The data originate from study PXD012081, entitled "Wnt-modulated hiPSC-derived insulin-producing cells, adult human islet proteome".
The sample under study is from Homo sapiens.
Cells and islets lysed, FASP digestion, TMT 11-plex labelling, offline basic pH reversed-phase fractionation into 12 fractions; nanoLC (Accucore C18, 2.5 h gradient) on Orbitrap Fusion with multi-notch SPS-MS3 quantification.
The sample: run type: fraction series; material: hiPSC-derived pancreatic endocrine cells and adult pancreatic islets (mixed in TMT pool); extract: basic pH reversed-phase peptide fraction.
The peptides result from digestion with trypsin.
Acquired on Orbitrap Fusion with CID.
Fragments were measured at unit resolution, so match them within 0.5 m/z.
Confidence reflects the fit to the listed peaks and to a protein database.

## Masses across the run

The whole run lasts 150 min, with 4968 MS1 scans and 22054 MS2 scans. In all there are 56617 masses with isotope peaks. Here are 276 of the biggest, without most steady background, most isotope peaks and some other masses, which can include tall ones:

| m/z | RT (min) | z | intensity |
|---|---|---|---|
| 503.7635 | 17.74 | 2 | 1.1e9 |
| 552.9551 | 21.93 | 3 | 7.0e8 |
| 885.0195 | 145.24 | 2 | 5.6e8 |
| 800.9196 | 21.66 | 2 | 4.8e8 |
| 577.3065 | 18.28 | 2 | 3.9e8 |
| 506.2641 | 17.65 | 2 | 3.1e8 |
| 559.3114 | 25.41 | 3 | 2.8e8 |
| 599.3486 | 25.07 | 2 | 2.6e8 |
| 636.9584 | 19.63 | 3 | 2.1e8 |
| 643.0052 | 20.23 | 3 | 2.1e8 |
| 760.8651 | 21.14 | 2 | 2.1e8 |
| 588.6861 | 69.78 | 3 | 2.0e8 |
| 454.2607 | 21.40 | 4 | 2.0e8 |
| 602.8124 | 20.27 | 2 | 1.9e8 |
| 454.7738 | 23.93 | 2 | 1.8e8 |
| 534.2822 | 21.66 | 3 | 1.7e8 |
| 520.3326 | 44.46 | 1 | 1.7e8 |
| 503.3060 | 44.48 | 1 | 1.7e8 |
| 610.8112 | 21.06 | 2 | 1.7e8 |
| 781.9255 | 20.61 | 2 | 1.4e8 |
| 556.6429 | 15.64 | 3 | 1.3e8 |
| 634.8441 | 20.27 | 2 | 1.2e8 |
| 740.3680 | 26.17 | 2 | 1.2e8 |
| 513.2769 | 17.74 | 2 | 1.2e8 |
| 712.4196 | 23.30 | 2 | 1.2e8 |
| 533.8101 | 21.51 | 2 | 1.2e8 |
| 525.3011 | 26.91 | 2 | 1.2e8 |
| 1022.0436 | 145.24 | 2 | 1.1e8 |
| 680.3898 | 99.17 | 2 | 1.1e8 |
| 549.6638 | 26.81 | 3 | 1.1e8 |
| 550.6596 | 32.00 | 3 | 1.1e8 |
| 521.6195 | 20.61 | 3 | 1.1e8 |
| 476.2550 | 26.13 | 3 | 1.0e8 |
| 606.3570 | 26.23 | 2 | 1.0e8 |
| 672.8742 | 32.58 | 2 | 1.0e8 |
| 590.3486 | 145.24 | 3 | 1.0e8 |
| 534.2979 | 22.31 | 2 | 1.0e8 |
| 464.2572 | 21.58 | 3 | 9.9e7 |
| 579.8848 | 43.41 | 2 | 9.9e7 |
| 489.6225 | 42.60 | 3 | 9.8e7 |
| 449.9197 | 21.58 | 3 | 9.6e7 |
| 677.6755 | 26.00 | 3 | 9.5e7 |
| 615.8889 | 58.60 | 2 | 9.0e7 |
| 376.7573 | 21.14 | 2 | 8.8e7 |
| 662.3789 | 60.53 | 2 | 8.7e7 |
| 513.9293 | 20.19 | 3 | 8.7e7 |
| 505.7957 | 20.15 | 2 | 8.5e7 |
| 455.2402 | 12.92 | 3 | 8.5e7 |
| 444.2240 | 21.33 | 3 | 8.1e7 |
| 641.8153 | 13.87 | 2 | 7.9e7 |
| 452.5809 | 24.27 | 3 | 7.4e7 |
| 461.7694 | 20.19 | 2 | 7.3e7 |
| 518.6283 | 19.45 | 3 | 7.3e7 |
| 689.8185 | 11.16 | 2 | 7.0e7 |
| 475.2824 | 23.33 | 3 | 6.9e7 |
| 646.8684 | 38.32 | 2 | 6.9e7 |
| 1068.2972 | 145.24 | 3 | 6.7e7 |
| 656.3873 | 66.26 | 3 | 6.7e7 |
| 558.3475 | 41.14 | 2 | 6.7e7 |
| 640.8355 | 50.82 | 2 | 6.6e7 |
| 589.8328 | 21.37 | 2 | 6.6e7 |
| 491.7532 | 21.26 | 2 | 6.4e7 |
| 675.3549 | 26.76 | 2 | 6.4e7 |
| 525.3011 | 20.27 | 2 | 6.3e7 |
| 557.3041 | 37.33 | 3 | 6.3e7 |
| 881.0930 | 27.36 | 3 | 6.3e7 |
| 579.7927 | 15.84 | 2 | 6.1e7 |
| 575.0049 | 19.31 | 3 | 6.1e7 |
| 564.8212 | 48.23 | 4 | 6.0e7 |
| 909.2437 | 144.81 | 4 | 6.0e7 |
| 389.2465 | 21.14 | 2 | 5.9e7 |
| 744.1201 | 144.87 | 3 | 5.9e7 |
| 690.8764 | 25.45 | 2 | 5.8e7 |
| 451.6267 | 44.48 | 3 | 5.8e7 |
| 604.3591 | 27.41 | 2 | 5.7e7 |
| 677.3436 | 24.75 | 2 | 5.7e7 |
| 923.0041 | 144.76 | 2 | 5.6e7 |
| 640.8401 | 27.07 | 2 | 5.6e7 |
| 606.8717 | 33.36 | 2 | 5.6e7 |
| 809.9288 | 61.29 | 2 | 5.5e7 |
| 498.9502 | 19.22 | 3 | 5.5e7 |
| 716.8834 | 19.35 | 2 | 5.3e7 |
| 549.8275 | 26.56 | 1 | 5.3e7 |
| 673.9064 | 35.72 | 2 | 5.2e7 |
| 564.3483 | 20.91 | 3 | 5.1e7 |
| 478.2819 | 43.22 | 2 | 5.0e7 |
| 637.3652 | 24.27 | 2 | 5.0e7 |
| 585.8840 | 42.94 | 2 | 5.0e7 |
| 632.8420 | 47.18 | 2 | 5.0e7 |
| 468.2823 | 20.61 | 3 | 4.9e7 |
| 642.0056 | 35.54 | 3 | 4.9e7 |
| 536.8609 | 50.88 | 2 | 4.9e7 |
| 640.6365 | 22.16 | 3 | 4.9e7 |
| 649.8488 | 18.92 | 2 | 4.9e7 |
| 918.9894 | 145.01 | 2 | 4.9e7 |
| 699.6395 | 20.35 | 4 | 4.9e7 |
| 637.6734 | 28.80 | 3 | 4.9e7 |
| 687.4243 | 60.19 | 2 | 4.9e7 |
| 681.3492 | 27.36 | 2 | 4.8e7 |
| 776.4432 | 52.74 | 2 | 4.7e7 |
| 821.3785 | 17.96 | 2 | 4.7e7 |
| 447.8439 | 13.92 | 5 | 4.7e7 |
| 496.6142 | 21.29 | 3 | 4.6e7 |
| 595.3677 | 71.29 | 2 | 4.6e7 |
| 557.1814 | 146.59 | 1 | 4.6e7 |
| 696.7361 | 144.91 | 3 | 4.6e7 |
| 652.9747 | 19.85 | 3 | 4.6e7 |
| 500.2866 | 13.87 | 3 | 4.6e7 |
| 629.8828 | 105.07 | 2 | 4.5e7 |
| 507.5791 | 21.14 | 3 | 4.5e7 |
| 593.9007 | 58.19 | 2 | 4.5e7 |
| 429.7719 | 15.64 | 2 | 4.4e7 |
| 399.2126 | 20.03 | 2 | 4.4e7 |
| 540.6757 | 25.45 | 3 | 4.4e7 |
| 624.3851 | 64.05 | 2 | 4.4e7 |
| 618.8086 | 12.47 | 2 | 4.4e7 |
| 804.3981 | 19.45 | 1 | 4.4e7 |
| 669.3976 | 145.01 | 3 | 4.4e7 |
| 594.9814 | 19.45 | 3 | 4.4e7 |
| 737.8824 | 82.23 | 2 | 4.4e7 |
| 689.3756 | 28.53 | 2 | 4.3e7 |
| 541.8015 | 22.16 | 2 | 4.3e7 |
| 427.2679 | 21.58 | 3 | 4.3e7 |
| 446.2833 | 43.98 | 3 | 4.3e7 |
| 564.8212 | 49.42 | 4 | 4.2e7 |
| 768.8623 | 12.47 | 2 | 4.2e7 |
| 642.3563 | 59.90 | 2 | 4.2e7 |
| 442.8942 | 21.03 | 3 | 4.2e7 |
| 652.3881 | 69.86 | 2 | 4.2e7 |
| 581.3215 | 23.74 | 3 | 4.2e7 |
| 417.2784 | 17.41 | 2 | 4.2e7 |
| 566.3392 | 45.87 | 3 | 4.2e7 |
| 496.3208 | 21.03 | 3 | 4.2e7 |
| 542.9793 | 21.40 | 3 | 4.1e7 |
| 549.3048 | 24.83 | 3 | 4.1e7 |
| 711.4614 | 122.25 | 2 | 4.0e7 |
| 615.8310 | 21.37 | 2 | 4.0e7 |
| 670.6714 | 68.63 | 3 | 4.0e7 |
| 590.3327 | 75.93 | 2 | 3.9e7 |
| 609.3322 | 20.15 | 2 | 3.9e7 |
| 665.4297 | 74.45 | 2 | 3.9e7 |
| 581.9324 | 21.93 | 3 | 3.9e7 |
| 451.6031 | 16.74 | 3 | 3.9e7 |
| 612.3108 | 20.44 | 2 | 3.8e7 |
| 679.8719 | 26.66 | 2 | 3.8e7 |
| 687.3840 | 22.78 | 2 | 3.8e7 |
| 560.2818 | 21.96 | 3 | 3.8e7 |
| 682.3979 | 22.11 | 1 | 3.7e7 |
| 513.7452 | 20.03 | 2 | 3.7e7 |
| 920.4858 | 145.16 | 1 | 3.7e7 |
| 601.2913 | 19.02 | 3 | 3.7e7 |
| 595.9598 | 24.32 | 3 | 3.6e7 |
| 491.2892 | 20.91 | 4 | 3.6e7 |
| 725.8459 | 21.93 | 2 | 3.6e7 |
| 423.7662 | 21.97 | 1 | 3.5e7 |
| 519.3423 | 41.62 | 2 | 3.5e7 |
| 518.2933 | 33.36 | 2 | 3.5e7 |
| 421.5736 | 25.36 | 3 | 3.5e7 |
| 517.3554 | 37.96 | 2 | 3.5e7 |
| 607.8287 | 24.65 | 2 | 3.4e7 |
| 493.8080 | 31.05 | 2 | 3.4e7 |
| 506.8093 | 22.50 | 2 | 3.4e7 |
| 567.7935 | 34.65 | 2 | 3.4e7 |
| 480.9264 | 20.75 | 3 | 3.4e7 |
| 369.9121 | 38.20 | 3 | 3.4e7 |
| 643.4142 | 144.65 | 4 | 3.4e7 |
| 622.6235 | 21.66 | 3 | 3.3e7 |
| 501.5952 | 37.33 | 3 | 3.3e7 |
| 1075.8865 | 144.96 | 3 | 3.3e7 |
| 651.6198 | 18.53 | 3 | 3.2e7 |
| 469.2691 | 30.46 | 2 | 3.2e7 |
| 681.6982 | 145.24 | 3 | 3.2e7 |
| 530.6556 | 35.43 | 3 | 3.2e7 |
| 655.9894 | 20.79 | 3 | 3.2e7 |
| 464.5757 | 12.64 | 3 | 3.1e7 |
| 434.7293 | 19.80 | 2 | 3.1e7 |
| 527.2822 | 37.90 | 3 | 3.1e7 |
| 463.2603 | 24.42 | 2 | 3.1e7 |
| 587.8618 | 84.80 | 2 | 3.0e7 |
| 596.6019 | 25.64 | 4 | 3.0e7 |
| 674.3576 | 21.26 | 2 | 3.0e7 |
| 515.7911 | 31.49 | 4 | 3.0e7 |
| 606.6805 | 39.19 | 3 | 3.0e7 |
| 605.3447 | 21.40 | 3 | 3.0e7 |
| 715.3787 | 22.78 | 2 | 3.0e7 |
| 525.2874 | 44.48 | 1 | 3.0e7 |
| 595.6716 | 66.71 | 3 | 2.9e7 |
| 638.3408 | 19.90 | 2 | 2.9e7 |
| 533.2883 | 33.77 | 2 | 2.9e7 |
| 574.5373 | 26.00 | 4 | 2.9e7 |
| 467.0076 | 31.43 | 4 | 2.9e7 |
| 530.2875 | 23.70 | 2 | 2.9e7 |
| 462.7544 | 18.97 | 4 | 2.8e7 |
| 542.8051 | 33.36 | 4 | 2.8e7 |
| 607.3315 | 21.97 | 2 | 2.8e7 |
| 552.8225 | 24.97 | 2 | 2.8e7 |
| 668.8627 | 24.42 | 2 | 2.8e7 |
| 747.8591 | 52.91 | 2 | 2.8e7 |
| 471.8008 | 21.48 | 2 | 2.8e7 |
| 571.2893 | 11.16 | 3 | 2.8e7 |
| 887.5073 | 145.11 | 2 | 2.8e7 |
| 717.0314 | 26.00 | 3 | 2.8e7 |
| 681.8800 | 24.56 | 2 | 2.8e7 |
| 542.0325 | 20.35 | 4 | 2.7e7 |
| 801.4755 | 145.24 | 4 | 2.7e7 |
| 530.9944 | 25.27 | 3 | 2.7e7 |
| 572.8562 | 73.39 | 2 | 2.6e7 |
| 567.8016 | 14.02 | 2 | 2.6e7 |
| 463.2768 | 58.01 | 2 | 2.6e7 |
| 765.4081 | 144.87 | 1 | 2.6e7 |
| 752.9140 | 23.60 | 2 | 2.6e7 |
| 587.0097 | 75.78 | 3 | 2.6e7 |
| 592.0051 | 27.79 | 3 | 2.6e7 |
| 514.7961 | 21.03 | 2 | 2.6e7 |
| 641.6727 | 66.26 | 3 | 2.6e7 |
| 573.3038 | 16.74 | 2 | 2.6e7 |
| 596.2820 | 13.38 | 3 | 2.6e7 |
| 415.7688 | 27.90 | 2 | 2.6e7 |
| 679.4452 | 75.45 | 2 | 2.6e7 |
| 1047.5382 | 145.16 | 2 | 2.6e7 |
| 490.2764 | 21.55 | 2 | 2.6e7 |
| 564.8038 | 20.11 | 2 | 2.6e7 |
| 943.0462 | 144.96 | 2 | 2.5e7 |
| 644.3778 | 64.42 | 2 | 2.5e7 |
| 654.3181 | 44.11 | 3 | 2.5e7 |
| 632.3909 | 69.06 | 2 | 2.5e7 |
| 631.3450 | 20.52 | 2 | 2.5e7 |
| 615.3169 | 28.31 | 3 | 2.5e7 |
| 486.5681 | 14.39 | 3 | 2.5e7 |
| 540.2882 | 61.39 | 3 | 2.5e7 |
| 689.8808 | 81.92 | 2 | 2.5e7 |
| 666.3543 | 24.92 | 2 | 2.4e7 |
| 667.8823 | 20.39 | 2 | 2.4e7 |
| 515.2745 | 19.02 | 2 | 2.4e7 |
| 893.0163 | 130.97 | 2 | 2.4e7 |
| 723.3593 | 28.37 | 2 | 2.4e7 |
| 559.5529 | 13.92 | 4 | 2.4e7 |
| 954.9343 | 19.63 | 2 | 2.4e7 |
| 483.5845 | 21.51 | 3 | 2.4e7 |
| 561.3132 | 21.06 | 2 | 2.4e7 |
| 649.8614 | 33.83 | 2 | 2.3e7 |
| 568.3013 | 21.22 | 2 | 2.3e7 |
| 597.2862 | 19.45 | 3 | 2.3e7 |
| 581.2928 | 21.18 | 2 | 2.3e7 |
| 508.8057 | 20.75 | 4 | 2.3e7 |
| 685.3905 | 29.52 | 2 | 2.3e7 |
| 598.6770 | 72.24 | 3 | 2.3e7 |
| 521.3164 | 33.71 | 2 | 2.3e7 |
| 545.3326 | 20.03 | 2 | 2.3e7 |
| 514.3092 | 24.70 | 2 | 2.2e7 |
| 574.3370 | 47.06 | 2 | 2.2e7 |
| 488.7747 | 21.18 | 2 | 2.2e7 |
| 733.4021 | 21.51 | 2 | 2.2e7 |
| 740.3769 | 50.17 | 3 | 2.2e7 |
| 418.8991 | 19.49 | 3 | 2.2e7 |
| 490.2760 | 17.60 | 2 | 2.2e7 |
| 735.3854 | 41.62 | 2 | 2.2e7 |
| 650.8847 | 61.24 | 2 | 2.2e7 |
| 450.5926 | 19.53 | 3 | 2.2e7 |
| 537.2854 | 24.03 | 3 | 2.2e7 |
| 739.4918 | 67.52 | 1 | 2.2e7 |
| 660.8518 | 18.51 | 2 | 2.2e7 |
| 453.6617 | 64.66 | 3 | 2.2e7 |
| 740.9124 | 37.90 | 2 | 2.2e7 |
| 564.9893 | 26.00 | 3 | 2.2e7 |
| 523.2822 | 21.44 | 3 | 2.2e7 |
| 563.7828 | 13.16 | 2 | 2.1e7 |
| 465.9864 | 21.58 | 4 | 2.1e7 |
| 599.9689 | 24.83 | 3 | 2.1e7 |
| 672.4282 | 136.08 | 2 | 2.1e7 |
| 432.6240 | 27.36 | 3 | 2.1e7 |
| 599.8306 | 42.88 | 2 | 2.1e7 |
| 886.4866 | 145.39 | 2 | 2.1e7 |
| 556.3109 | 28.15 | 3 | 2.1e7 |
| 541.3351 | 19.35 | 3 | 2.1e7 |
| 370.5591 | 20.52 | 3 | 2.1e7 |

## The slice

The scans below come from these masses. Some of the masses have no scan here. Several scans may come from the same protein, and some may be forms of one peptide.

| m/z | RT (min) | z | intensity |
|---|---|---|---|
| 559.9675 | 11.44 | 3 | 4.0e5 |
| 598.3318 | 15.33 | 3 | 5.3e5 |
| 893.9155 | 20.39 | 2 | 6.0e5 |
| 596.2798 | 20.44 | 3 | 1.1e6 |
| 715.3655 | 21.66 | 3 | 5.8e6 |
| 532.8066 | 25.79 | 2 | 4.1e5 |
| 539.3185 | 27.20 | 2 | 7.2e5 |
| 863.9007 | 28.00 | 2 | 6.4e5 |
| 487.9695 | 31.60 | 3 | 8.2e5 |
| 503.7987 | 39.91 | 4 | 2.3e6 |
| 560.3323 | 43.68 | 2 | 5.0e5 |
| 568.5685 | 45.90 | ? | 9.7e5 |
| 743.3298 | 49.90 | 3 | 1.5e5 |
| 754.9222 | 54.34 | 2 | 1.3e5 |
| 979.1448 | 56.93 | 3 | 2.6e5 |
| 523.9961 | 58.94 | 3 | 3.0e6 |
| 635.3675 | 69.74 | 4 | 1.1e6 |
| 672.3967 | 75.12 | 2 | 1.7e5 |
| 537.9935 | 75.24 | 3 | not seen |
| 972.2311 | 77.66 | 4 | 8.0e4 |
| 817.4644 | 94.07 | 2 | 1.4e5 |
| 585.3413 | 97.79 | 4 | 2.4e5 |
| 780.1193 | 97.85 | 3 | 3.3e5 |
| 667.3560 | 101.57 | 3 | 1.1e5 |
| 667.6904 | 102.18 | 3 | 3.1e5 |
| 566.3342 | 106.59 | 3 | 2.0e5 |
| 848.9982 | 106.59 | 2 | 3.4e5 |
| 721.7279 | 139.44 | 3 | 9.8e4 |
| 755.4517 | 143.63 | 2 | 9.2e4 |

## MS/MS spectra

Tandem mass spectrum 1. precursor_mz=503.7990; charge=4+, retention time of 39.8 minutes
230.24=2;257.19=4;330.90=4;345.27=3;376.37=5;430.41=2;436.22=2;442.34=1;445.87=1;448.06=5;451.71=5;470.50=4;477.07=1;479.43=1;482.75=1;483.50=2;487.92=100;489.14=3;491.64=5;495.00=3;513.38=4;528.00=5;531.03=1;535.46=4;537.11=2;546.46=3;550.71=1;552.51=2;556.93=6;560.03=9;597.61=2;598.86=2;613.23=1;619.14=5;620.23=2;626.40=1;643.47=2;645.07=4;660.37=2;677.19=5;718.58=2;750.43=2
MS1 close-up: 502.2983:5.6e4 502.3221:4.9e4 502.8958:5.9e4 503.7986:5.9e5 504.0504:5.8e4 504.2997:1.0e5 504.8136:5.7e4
Shortlist:
- (tmt)-N(deam)GM(ox)VLK(tmt)PHFHK(tmt) (95%)
Protein: Large ribosomal subunit protein eL13 (RPL13, P26373)
Annotation: {"y2++": 257.19, "y3++": 330.90, "b1+": 345.27, "y1+": 376.37, "y5++": 448.06, "y2+": 513.38, "b6++": 560.03, "y3-NH3+": 643.47, "b8++": 677.19}

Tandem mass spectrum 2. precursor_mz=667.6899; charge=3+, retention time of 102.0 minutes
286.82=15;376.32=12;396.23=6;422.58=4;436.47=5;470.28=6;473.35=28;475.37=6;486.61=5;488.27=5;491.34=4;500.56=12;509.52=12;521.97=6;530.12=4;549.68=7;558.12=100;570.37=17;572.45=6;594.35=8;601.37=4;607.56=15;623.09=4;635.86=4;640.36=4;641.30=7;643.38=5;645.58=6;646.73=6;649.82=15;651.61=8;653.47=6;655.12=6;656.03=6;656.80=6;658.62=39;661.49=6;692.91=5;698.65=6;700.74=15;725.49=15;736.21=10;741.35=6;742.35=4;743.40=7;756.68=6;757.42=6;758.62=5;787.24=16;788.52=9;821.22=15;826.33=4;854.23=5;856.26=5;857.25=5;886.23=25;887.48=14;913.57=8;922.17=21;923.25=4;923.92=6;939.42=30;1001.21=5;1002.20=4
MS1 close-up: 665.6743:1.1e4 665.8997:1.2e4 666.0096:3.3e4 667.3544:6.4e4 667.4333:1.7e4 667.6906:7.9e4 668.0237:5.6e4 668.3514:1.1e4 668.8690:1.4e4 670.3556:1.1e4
Shortlist:
- (tmt)-ARDWLQDVEGLQAGGR with an M+1 precursor (99%)
Protein: Lysine-specific demethylase 5B (KDM5B, Q9UGL1)
Annotation: {"b3++": 286.82, "y5+": 488.27, "b7++": 558.12, "b8++": 607.56, "y7+": 658.62, "b10++": 700.74, "y8+": 787.24, "b12++": 821.22, "y9+": 886.23}

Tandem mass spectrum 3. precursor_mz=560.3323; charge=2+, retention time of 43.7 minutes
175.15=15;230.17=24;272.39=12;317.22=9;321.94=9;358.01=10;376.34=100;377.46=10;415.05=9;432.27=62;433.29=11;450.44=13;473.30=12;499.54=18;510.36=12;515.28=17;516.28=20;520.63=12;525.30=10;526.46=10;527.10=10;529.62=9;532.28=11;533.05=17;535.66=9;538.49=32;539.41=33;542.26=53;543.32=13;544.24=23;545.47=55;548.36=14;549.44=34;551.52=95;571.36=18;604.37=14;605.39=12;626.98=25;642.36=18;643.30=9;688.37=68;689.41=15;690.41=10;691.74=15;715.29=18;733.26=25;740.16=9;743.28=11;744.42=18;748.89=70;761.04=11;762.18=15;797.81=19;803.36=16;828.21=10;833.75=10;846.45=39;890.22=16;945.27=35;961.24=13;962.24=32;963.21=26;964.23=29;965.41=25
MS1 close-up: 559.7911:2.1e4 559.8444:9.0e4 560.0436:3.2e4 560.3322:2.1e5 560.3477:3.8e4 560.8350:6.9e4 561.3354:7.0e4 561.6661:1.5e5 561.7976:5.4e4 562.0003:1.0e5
Shortlist:
- (tmt)-SDLSTLVR (99%)
Protein: S-phase kinase-associated protein 2 (SKP2, Q13309)
Annotation: {"y1+": 175.15, "b1+": 317.22, "b2+": 432.27, "b2+ 13C": 433.29, "b3+": 545.47, "precursor-H2O++": 551.52, "y6+": 688.37, "y6+ 13C": 689.41, "b5-H2O+": 715.29, "b5+": 733.26, "y7+": 803.36, "b6+": 846.45, "b7+": 945.27}

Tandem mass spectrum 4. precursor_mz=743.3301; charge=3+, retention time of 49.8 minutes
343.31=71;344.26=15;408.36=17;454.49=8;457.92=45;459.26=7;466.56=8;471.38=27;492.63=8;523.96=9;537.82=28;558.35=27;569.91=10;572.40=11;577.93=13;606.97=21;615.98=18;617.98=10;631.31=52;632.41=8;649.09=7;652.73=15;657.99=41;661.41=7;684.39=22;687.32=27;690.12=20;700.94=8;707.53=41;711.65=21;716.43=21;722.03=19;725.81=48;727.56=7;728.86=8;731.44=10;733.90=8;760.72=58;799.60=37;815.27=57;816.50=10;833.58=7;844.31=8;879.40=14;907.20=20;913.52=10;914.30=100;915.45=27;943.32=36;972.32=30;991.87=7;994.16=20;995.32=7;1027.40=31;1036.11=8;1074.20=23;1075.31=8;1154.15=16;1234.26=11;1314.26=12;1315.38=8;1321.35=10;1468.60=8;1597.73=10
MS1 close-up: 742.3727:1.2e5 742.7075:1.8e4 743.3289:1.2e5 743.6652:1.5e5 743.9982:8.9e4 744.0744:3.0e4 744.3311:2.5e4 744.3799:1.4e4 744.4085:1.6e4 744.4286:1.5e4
Shortlist:
- (tmt)-N(deam)NVEQVC(cam)C(cam)SFEC(cam)QPAR (95%)
Protein: Collagen alpha-1(VI) chain (COL6A1, P12109)
Annotation: {"y3+": 343.31, "b5++": 408.36, "y7++": 454.49, "b6++": 457.92, "b2+": 459.26, "y4+": 471.38, "b7++": 537.82, "b3+": 558.35, "y9++": 577.93, "b8++": 617.98, "y5+": 631.31, "y5+ 13C": 632.41, "y10++": 657.99, "b9++": 661.41, "b4+": 687.32, "y11++": 707.53, "b10-H2O++": 725.81, "b11++": 799.60, "b5+": 815.27, "b12++": 879.40, "y7+": 907.20, "b6+": 914.30, "b6+ 13C": 915.45, "b13++": 943.32, "b14++": 991.87, "b15++": 1027.40, "y10+": 1314.26, "y10+ 13C": 1315.38, "b9+": 1321.35, "b10+": 1468.60, "b11+": 1597.73}

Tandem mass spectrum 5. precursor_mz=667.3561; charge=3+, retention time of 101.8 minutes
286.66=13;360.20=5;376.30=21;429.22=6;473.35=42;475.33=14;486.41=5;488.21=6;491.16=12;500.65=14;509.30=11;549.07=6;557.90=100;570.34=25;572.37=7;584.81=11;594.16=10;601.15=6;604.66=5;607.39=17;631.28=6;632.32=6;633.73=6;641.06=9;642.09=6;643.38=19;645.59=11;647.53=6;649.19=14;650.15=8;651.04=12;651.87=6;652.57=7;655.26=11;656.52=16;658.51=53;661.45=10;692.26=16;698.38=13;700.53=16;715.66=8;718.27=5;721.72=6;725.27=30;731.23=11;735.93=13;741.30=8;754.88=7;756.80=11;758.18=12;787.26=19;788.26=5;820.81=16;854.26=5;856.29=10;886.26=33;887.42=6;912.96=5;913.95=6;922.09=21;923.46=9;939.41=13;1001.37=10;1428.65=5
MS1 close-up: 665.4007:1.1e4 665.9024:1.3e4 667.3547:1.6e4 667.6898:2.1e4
Shortlist:
- (tmt)-ARDWLQDVEGLQAGGR (99%)
Protein: Lysine-specific demethylase 5B (KDM5B, Q9UGL1)
Annotation: {"b3++": 286.66, "y4+": 360.20, "a2+": 429.22, "y5+": 488.21, "b7++": 557.90, "b3+": 572.37, "y6+": 601.15, "b8++": 607.39, "y7+": 658.51, "precursor-H2O+++": 661.45, "b10++": 700.53, "b4-NH3+": 741.30, "b11++": 756.80, "b4+": 758.18, "y8+": 787.26, "y8+ 13C": 788.26, "b12++": 820.81, "b5-NH3+": 854.26, "b13++": 856.29, "y9+": 886.26, "y9+ 13C": 887.42, "y10+": 1001.37, "y13+": 1428.65}

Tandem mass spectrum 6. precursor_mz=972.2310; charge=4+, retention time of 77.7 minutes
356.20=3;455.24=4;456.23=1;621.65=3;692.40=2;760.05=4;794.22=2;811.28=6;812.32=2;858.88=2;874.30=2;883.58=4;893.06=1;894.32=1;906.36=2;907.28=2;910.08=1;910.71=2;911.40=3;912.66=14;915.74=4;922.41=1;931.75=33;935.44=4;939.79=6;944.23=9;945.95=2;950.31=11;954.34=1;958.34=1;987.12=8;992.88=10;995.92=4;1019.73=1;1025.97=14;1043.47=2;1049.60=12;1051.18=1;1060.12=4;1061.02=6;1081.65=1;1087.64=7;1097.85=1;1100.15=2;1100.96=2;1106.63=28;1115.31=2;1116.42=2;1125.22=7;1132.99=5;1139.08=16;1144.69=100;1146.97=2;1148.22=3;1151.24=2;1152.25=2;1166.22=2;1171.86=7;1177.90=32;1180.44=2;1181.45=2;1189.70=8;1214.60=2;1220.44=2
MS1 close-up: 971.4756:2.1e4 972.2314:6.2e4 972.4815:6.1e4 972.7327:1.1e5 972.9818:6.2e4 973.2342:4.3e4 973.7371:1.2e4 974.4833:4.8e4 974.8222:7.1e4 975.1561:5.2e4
Shortlist:
- (ac)-ANQVNGNAVQLK(tmt)EEEEPMDTSSVTHTEHYK(tmt) (99%)
Protein: Heterogeneous nuclear ribonucleoprotein R (HNRNPR, O43390)
Annotation: {"b3+": 356.20, "b4+": 455.24, "b4+ 13C": 456.23, "y11++": 760.05, "b8+": 811.28, "b8+ 13C": 812.32, "y5+": 906.36, "y19+++": 912.66, "y14++": 931.75, "y20-H2O+++": 944.23, "y20+++": 950.31, "y15-H2O++ or y21-H2O+++": 987.12, "y21+++": 992.88, "y15++": 995.92, "y22+++": 1025.97, "y23+++": 1049.60, "y25+++": 1106.63, "y17++": 1125.22, "y7+": 1144.69, "y27+++": 1177.90, "y18++": 1189.70}

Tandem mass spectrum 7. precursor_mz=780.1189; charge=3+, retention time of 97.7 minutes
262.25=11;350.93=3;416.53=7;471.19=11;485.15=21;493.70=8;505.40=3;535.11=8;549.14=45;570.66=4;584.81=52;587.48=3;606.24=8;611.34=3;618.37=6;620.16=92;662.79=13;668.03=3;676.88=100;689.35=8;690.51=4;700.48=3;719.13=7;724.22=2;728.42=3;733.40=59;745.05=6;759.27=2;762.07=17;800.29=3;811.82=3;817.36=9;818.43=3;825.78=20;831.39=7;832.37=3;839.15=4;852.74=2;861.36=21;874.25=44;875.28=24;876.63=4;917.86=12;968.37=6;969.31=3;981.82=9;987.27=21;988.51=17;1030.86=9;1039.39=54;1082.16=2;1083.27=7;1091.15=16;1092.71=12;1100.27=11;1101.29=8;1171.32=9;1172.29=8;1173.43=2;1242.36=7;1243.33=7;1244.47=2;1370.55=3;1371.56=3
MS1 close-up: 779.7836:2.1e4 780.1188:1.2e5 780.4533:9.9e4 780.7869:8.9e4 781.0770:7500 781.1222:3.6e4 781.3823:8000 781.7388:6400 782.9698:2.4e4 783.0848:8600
Shortlist:
- (tmt)-K(tmt)LMHQAALLGQALQDSR (99%)
Protein: Thioredoxin reductase 1, cytoplasmic (TXNRD1, Q16881)
Annotation: {"y2+": 262.25, "y9-H2O++ or b4++": 485.15, "b5++": 549.14, "y16+++ or b6++": 584.81, "b7++": 620.16, "b8++ or y13-H2O++": 676.88, "y6+": 689.35, "y6+ 13C": 690.51, "b2+": 700.48, "b9++": 733.40, "y7-NH3+": 800.29, "y7+": 817.36, "y7+ 13C": 818.43, "b11++": 825.78, "b3+": 831.39, "b3+ 13C": 832.37, "b12++": 861.36, "y8+": 874.25, "y8+ 13C": 875.28, "b13++": 917.86, "b4+": 968.37, "b14++": 981.82, "y9+": 987.27, "b15++": 1039.39, "y10+": 1100.27, "y10+ 13C": 1101.29, "y11+": 1171.32, "y11+ 13C": 1172.29, "y12+": 1242.36, "y12+ 13C": 1243.33, "y13+": 1370.55, "y13+ 13C": 1371.56}

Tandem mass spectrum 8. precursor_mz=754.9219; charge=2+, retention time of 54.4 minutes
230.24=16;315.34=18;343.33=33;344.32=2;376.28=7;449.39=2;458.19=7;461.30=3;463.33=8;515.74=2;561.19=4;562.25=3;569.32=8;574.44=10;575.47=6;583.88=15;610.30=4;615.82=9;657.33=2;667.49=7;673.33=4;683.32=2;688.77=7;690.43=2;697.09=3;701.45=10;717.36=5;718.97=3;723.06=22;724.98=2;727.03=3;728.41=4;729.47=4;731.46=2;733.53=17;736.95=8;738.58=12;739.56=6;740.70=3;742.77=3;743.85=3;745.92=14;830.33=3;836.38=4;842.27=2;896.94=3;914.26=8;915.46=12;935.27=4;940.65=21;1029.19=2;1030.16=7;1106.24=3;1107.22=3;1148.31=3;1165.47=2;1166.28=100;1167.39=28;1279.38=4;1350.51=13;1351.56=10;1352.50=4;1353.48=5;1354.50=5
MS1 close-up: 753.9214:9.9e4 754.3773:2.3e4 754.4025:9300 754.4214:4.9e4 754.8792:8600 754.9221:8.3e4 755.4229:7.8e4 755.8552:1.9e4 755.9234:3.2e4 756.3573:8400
Shortlist:
- (tmt)-IPEGESGFSK(tmt) (99%)
Protein: Endosome/lysosome-associated apoptosis and autophagy regulator 1 (ELAPOR1, Q6UXG2)
Annotation: {"a1+": 315.34, "b1+": 343.33, "y1+": 376.28, "y2+": 463.33, "b3+": 569.32, "y9++": 583.88, "y3+": 610.30, "y4+": 667.49, "precursor-H2O++": 745.92, "y7+": 940.65, "y9+": 1166.28, "y9+ 13C": 1167.39}

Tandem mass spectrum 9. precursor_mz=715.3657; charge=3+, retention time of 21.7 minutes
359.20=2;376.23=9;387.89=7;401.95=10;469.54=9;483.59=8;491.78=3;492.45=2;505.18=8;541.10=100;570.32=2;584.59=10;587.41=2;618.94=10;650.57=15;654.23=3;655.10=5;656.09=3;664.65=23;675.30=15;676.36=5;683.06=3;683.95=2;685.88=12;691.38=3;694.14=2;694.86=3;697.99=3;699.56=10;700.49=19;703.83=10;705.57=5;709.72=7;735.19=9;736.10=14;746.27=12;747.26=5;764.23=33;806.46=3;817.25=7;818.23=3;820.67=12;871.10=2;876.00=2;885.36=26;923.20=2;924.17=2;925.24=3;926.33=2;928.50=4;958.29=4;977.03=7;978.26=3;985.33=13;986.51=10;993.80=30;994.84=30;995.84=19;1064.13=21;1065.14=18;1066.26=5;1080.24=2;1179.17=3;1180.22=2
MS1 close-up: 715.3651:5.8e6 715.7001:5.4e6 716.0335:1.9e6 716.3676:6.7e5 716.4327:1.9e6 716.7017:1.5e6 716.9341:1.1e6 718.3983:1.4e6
Shortlist:
- (tmt)-K(tmt)SQYDSC(cam)AAGLESNR (99%)
Protein: Intraflagellar transport protein 81 homolog (IFT81, Q8WYA0)
Annotation: {"y3-NH3+": 359.20, "y3+": 376.23, "b3++": 401.95, "y4+": 505.18, "b5++": 541.10, "b6++": 584.59, "b1+": 587.41, "b7++": 664.65, "y6+": 675.30, "y6+ 13C": 676.36, "b9++": 735.19, "y13++": 736.10, "y7+": 746.27, "y7+ 13C": 747.26, "b10++": 764.23, "y8+": 817.25, "y8+ 13C": 818.23, "b11++": 820.67, "b12++": 885.36, "b13++": 928.50, "b14++": 985.33}

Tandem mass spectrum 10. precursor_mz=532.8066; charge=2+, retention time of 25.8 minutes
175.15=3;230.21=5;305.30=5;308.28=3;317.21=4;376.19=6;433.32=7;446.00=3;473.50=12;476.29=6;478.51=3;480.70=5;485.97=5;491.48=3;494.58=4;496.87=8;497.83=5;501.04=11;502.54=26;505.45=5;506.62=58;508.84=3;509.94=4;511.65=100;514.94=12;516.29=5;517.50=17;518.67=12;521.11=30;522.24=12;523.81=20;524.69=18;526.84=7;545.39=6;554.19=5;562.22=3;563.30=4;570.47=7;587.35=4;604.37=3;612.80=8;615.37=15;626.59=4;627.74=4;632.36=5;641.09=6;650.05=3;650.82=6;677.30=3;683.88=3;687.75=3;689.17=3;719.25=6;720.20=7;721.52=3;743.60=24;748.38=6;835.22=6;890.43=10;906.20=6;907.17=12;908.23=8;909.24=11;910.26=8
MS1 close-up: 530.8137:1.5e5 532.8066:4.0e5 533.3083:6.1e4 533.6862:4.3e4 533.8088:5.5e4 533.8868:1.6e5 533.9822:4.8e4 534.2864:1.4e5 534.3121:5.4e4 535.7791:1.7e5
Shortlist:
- (tmt)-SANIQFR (99%)
Protein: AT-rich interactive domain-containing protein 4A (ARID4A, P29374)
Annotation: {"y1+": 175.15, "y2-NH3+": 305.30, "b1+": 317.21, "y3-NH3+": 433.32, "b3+": 502.54, "precursor-H2O++": 523.81, "y4+": 563.30, "b4+": 615.37, "y5+": 677.30, "b5+": 743.60, "y6+": 748.38, "b6+": 890.43}

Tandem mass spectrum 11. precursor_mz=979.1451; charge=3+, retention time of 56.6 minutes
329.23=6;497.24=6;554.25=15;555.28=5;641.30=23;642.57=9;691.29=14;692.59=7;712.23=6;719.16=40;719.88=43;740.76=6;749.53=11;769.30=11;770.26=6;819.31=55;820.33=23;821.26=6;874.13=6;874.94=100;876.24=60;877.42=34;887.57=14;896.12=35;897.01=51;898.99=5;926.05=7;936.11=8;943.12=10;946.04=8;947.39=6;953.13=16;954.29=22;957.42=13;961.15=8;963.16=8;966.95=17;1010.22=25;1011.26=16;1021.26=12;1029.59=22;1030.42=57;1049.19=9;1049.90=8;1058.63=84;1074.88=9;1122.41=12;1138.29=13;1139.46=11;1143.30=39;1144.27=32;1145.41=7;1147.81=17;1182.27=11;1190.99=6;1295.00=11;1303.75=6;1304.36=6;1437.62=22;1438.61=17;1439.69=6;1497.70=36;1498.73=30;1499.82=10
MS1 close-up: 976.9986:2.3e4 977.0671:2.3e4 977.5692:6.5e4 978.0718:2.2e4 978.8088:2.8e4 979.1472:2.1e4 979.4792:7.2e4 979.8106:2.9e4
Shortlist: no reliable match

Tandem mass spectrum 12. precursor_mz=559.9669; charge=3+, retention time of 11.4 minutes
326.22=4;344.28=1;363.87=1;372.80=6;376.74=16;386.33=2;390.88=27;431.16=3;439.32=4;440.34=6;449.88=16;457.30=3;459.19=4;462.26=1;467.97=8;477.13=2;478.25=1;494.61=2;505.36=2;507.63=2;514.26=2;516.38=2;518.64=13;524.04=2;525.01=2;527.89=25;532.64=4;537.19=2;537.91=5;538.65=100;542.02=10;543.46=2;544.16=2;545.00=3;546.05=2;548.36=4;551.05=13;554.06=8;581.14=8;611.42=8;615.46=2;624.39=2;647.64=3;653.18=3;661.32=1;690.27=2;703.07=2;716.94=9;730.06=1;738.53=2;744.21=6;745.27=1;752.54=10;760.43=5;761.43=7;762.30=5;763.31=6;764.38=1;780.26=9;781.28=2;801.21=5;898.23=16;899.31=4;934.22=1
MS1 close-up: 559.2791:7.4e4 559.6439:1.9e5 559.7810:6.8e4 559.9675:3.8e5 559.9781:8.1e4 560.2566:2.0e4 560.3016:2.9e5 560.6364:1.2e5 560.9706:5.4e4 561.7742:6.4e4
Shortlist:
- (tmt)-RAPPEPGPESGQAR (99%)
Protein: C2 calcium-dependent domain-containing protein 4C (C2CD4C, Q8TF44)
Annotation: {"b5++": 390.88, "y4+": 431.16, "y9++": 449.88, "y10++": 514.26, "b9++": 581.14, "b12++": 716.94, "y7+": 744.21, "y7+ 13C": 745.27, "b13++": 752.54, "b5-NH3+": 763.31, "b5-NH3+ 13C": 764.38, "b5+": 780.26, "b5+ 13C": 781.28, "y8+": 801.21, "y9+": 898.23, "y9+ 13C": 899.31}

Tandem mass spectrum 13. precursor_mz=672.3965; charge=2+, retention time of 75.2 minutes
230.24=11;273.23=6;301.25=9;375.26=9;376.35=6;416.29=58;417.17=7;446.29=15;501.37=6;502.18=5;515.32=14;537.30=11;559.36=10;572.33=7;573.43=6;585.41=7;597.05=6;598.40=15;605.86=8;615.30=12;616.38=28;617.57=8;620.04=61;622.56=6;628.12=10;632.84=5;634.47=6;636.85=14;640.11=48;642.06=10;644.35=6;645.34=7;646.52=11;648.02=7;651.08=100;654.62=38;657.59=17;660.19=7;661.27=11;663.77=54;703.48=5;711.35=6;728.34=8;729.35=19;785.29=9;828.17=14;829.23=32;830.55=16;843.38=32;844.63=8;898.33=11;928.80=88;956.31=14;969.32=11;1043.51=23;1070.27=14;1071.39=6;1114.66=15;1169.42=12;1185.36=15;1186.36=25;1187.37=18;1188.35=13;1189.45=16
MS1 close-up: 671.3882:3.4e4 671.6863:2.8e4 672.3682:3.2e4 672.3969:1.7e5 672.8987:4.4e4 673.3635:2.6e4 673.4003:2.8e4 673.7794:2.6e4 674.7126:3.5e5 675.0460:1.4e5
Shortlist:
- (tmt)-ADVTINLNVR (99%)
Protein: RNA helicase aquarius (AQR, O60306)
Annotation: {"a1+": 273.23, "b1+": 301.25, "b2+": 416.29, "b2+ 13C": 417.17, "y4+": 501.37, "b3+": 515.32, "b4-H2O+ or y5-NH3+": 598.40, "y5+": 615.30, "b4+": 616.38, "b4+ 13C": 617.57, "precursor-H2O++": 663.77, "y6+": 728.34, "b5+": 729.35, "y7+": 829.23, "b6+": 843.38, "y8+": 928.80, "b7+": 956.31, "y9+": 1043.51, "b9+": 1169.42}

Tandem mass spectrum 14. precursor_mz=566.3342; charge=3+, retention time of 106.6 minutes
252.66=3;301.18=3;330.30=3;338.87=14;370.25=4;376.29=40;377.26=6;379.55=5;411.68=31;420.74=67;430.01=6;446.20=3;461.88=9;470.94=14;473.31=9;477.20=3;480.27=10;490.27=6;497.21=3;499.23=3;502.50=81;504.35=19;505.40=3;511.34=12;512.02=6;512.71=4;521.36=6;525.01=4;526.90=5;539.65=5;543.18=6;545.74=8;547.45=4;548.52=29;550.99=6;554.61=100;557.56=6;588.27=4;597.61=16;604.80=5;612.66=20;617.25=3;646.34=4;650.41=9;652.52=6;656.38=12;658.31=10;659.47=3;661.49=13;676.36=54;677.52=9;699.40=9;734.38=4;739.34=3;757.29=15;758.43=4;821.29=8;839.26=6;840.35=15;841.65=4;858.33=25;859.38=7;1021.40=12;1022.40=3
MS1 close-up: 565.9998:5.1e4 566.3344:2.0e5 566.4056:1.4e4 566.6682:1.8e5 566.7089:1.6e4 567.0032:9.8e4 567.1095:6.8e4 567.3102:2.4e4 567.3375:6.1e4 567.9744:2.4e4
Shortlist:
- (tmt)-ISILTTYN(deam)GQK(tmt) (95%)
Protein: RNA helicase aquarius (AQR, O60306)
Annotation: {"y4++": 338.87, "y1+": 376.29, "y1+ 13C": 377.26, "y6-H2O++": 461.88, "y6++": 470.94, "b7-H2O++": 502.50, "y2+": 504.35, "y2+ 13C": 505.40, "b7++": 511.34, "y7++": 521.36, "b9++": 597.61, "b4+": 656.38, "y4-H2O+": 658.31, "y4-H2O+ 13C": 659.47, "b10++": 661.49, "y4+": 676.36, "y4+ 13C": 677.52, "b5+": 757.29, "b5+ 13C": 758.43, "y5+": 839.26, "b6+": 858.33, "b6+ 13C": 859.38, "b7+": 1021.40, "b7+ 13C": 1022.40}

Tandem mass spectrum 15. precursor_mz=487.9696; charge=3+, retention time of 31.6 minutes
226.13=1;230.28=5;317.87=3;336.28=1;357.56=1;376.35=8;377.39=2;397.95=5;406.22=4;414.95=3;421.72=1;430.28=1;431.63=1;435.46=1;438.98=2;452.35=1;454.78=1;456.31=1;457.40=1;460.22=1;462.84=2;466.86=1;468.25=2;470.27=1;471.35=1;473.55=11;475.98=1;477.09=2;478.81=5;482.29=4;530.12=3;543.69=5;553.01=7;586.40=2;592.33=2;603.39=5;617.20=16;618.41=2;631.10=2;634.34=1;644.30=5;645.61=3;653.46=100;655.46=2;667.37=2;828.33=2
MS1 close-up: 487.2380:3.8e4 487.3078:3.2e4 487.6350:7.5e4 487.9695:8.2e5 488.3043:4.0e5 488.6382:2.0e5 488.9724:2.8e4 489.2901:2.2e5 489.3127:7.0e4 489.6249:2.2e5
Shortlist:
- (tmt)-FTRPQNLK(tmt) (95%)
Protein: Poly(ADP-ribose) glycohydrolase (PARG, Q86W56)
Annotation: {"b3++": 317.87, "y1+": 376.35, "y5++": 414.95, "y3-NH3+": 586.40, "y3+": 603.39, "b3-NH3+": 617.20}

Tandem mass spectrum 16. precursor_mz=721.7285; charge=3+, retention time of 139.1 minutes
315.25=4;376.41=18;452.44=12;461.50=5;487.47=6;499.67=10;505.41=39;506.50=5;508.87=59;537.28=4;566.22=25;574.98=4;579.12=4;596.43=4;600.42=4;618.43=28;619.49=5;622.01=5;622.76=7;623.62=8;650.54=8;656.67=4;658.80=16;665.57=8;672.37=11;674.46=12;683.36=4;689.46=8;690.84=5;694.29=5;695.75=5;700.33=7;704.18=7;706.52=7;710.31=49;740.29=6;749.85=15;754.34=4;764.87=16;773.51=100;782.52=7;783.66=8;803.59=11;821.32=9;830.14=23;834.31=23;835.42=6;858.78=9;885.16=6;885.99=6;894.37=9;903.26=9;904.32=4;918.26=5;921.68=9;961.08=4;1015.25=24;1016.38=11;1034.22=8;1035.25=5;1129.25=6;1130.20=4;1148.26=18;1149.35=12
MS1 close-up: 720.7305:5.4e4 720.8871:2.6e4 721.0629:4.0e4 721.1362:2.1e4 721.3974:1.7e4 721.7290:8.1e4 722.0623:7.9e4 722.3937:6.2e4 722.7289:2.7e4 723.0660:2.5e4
Shortlist:
- (tmt)-GTFDAISLNPDNAIEK(tmt) (99%)
Protein: EEF1A lysine methyltransferase 2 (EEF1AKMT2, Q5JPI9)
Annotation: {"y1+": 376.41, "y2+": 505.41, "y2+ 13C": 506.50, "b9++": 574.98, "y3-H2O+": 600.42, "y3+": 618.43, "y3+ 13C": 619.49, "y9++": 622.01, "b10++": 623.62, "b4+": 650.54, "y10++": 665.57, "y4+": 689.46, "b13++": 773.51, "y5+": 803.59, "b14++": 830.14, "b6+": 834.31, "b6+ 13C": 835.42, "b15++": 894.37, "b7+": 921.68}

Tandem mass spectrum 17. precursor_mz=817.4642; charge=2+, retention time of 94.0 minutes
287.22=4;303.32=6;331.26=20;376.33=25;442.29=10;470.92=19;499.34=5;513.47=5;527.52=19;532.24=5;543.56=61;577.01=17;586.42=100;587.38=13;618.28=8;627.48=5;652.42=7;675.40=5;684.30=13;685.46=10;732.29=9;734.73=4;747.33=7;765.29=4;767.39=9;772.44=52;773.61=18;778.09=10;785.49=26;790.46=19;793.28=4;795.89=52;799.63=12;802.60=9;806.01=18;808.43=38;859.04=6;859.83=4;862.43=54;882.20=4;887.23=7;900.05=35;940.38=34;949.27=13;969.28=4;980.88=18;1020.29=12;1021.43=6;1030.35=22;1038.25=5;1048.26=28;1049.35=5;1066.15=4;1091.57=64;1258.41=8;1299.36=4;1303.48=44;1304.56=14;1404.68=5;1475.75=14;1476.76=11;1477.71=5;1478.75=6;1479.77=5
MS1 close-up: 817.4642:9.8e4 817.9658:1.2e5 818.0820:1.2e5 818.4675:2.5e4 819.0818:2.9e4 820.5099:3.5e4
Shortlist:
- (tmt)-TPDGFDSVPLK(tmt) (99%)
Protein: Endosome/lysosome-associated apoptosis and autophagy regulator 1 (ELAPOR1, Q6UXG2)
Annotation: {"a1+": 303.32, "b1+": 331.26, "y1+": 376.33, "b3+": 543.56, "y3+": 586.42, "y3+ 13C": 587.38, "y10++": 652.42, "b5+": 747.33, "y5+": 772.44, "y5+ 13C": 773.61, "precursor-H2O++": 808.43, "b6+": 862.43, "b7+": 949.27, "b8-H2O+": 1030.35, "y8+": 1091.57, "y10+": 1303.48, "y10+ 13C": 1304.56}

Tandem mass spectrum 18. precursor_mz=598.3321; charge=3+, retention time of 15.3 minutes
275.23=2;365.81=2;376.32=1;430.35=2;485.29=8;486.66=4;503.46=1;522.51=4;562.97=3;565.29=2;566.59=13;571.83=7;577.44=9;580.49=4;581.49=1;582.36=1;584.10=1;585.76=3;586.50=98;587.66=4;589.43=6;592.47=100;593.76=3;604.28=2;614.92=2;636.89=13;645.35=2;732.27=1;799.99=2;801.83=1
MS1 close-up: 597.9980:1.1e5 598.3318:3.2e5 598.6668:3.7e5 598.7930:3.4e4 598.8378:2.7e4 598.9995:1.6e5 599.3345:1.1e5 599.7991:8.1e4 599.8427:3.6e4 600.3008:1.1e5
Shortlist: unknown

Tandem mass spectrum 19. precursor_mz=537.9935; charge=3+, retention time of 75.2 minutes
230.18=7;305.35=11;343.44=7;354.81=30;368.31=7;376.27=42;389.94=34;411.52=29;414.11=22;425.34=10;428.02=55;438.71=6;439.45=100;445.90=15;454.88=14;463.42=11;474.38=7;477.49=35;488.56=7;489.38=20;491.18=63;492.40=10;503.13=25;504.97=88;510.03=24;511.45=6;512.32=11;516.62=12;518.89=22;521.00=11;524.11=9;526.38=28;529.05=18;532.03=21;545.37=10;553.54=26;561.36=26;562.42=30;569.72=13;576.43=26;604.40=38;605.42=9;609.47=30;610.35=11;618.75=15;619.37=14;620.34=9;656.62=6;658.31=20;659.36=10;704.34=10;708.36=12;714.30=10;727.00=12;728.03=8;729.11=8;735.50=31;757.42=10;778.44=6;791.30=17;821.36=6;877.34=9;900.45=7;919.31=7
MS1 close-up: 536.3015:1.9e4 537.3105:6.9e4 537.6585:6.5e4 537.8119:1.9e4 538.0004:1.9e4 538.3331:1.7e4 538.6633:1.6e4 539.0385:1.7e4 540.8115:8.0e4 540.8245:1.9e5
Shortlist:
- (tmt)-HLIGQVMIDK(tmt) (99%)
Protein: tRNA (guanine(37)-N(1))-methyltransferase (TRMT5, Q32P41)
Annotation: {"y4++": 368.31, "y1+": 376.27, "b5++": 389.94, "b6++": 439.45, "y2-NH3+": 474.38, "y2+": 491.18, "b7++": 504.97, "precursor-H2O+++": 532.03, "b8++": 561.36, "y3+": 604.40, "y3+ 13C": 605.42, "b9++": 618.75, "y4+": 735.50, "b5+": 778.44}

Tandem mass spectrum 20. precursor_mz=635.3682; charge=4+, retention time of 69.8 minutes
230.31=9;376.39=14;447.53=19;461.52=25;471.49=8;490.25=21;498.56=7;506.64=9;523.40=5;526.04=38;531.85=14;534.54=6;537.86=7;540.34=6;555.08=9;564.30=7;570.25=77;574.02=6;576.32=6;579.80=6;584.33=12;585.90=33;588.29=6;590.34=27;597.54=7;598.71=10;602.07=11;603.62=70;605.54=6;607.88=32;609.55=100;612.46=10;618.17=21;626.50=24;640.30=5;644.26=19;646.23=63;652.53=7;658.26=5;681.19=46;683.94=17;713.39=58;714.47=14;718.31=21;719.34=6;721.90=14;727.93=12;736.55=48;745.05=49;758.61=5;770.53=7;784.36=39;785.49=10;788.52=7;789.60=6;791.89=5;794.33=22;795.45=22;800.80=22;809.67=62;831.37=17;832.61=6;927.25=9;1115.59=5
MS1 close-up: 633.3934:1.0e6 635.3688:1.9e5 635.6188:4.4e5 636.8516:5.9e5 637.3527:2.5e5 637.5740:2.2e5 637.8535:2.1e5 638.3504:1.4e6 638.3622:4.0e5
Shortlist:
- (tmt)-QLIEAHEQGK(tmt)DIDLNK(tmt) (99%)
Protein: Elongator complex protein 3 (ELP3, Q9H9T3)
Annotation: {"y1+": 376.39, "b6++": 461.52, "y2+": 490.25, "b7++": 526.04, "b10+++": 531.85, "b11+++": 570.25, "b3+": 584.33, "y11+++": 585.90, "y3+ or y12-H2O+++": 603.62, "b12+++": 607.88, "y12+++ or b9-H2O++": 609.55, "b9++": 618.17, "b13+++": 646.23, "y8++": 681.19, "b4+": 713.39, "b4+ 13C": 714.47, "y4+": 718.31, "y4+ 13C": 719.34, "b15+++ or y15-H2O+++": 721.90, "y15+++": 727.93, "y9++": 745.05, "b5+": 784.36, "b5+ 13C": 785.49, "y10++": 809.67, "y5+": 831.37}

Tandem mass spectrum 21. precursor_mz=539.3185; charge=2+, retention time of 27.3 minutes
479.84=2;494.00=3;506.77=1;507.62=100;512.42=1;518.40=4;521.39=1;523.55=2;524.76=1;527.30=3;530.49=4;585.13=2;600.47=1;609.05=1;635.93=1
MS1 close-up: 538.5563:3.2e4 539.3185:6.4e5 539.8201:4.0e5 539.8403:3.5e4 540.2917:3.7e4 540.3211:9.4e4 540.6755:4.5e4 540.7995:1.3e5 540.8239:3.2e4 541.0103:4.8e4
Shortlist:
- (tmt)-LAAM(ox)ASIR (60%)
- other (40%)
Protein: Large ribosomal subunit protein uL13m (MRPL13, Q9BYD1), if the peptide is right
Annotation: {"precursor-H2O++": 530.49}

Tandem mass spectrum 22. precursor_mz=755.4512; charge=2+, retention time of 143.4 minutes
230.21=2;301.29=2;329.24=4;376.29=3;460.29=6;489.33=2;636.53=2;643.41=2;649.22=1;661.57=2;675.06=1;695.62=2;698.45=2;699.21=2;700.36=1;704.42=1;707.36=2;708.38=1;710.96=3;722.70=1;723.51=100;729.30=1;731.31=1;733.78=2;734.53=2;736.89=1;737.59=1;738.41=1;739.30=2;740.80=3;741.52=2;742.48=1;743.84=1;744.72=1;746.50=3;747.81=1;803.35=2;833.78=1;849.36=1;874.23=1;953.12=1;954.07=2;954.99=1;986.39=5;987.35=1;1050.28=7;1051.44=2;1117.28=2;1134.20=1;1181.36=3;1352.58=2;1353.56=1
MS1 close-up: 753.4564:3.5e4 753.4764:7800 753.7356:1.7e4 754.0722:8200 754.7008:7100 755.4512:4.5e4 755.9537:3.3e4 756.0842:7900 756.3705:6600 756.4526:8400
Shortlist:
- (tmt)-VMPFVAM(ox)IK(tmt) (99%)
Protein: Leucine--tRNA ligase, cytoplasmic (LARS1, Q9P2J5)
Annotation: {"b1+": 329.24, "y1+": 376.29, "b2+": 460.29, "precursor-H2O++": 746.50, "b5+": 803.35}

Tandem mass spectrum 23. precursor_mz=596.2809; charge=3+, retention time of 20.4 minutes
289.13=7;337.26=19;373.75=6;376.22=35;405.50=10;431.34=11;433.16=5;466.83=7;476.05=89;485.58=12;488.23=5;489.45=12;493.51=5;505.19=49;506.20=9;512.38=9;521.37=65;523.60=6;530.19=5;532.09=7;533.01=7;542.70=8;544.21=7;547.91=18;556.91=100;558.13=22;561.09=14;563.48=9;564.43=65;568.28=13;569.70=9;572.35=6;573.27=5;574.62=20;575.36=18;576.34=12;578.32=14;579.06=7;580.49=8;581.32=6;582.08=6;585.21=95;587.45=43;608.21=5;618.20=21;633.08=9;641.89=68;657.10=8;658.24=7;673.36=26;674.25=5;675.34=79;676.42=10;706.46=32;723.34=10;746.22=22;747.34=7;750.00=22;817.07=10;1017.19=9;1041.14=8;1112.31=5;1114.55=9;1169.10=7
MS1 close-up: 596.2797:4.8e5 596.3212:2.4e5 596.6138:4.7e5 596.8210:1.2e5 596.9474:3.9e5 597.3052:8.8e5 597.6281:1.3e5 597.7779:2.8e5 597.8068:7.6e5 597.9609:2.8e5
Against scan 9, the neutral mass is about 357.25 Da lighter. Shared peaks include scan 9's y3+, y4+, y6+ and y7+. Shifted by that mass, divided by the ion's charge: that scan's b9++ to 556.91 (b8++ here), b10++ to 585.21 (b9++ here), b11++ to 641.89 (b10++ here), b12++ to 706.46 (b11++ here), b13++ to 750.00 (b12++ here).
Shortlist:
- (tmt)-SQYDSC(cam)AAGLESNR (99%)
Protein: Intraflagellar transport protein 81 homolog (IFT81, Q8WYA0)
Annotation: {"y7++": 373.75, "y3+": 376.22, "y4-NH3+": 488.23, "y9++": 489.45, "y4+": 505.19, "y4+ 13C": 506.20, "b7-H2O++": 512.38, "b7++": 521.37, "b8-H2O++": 547.91, "b8++": 556.91, "b9++": 585.21, "b3+": 608.21, "y5+": 618.20, "b10++": 641.89, "y6+": 675.34, "y6+ 13C": 676.42, "b11++": 706.46, "b4+": 723.34, "y7+": 746.22, "y7+ 13C": 747.34, "b12++": 750.00, "b8+": 1112.31}

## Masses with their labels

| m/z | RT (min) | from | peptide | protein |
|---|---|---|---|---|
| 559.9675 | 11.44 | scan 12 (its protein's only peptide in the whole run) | (tmt)-RAPPEPGPESGQAR | C2CD4C (rests on one peptide) |
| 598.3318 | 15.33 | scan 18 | unknown | - |
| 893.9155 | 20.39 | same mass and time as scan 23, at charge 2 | (tmt)-SQYDSC(cam)AAGLESNR | IFT81 |
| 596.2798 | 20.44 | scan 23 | (tmt)-SQYDSC(cam)AAGLESNR | IFT81 |
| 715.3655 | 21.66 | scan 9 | (tmt)-K(tmt)SQYDSC(cam)AAGLESNR | IFT81 |
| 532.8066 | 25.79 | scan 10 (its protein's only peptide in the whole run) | (tmt)-SANIQFR | ARID4A (rests on one peptide) |
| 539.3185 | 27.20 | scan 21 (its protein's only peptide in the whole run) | (tmt)-LAAM(ox)ASIR (uncertain) | MRPL13, if the peptide is right (rests on one peptide) |
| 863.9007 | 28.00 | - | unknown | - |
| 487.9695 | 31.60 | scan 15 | (tmt)-FTRPQNLK(tmt) | PARG |
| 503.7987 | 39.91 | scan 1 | (tmt)-N(deam)GM(ox)VLK(tmt)PHFHK(tmt) | RPL13 |
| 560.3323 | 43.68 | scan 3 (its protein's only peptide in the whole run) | (tmt)-SDLSTLVR | SKP2 (rests on one peptide) |
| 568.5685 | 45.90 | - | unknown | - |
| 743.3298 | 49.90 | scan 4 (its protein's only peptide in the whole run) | (tmt)-N(deam)NVEQVC(cam)C(cam)SFEC(cam)QPAR | COL6A1 (rests on one peptide) |
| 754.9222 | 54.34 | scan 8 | (tmt)-IPEGESGFSK(tmt) | ELAPOR1 |
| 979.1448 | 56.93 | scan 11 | unknown | - |
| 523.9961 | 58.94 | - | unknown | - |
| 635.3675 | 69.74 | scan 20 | (tmt)-QLIEAHEQGK(tmt)DIDLNK(tmt) | ELP3 |
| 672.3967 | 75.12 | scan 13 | (tmt)-ADVTINLNVR | AQR |
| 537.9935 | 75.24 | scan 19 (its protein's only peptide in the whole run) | (tmt)-HLIGQVMIDK(tmt) | TRMT5 (rests on one peptide) |
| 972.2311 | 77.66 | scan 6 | (ac)-ANQVNGNAVQLK(tmt)EEEEPMDTSSVTHTEHYK(tmt) | HNRNPR |
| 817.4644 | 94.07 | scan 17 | (tmt)-TPDGFDSVPLK(tmt) | ELAPOR1 |
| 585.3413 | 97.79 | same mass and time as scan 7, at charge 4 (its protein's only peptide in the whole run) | (tmt)-K(tmt)LMHQAALLGQALQDSR | TXNRD1 (rests on one peptide) |
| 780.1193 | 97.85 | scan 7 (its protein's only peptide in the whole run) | (tmt)-K(tmt)LMHQAALLGQALQDSR | TXNRD1 (rests on one peptide) |
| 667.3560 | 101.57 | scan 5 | (tmt)-ARDWLQDVEGLQAGGR | KDM5B |
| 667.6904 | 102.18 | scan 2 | (tmt)-ARDWLQDVEGLQAGGR with an M+1 precursor | KDM5B |
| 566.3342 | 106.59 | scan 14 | (tmt)-ISILTTYN(deam)GQK(tmt) | AQR |
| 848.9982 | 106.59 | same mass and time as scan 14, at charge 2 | (tmt)-ISILTTYN(deam)GQK(tmt) | AQR |
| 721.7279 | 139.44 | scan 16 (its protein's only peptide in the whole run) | (tmt)-GTFDAISLNPDNAIEK(tmt) | EEF1AKMT2 (rests on one peptide) |
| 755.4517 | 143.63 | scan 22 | (tmt)-VMPFVAM(ox)IK(tmt) | LARS1 |

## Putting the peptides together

- Scans 8 and 17: 2 peptides of Endosome/lysosome-associated apoptosis and autophagy regulator 1 (ELAPOR1, Q6UXG2). These scans cover residues 723-732 and 993-1003 of its 1013 residues.
- Scans 9 and 23: 2 peptides of Intraflagellar transport protein 81 homolog (IFT81, Q8WYA0). These scans cover residues 529-543 of its 676 residues.
- Scans 13 and 14: 2 peptides of RNA helicase aquarius (AQR, O60306). These scans cover residues 537-546 and 1224-1234 of its 1485 residues.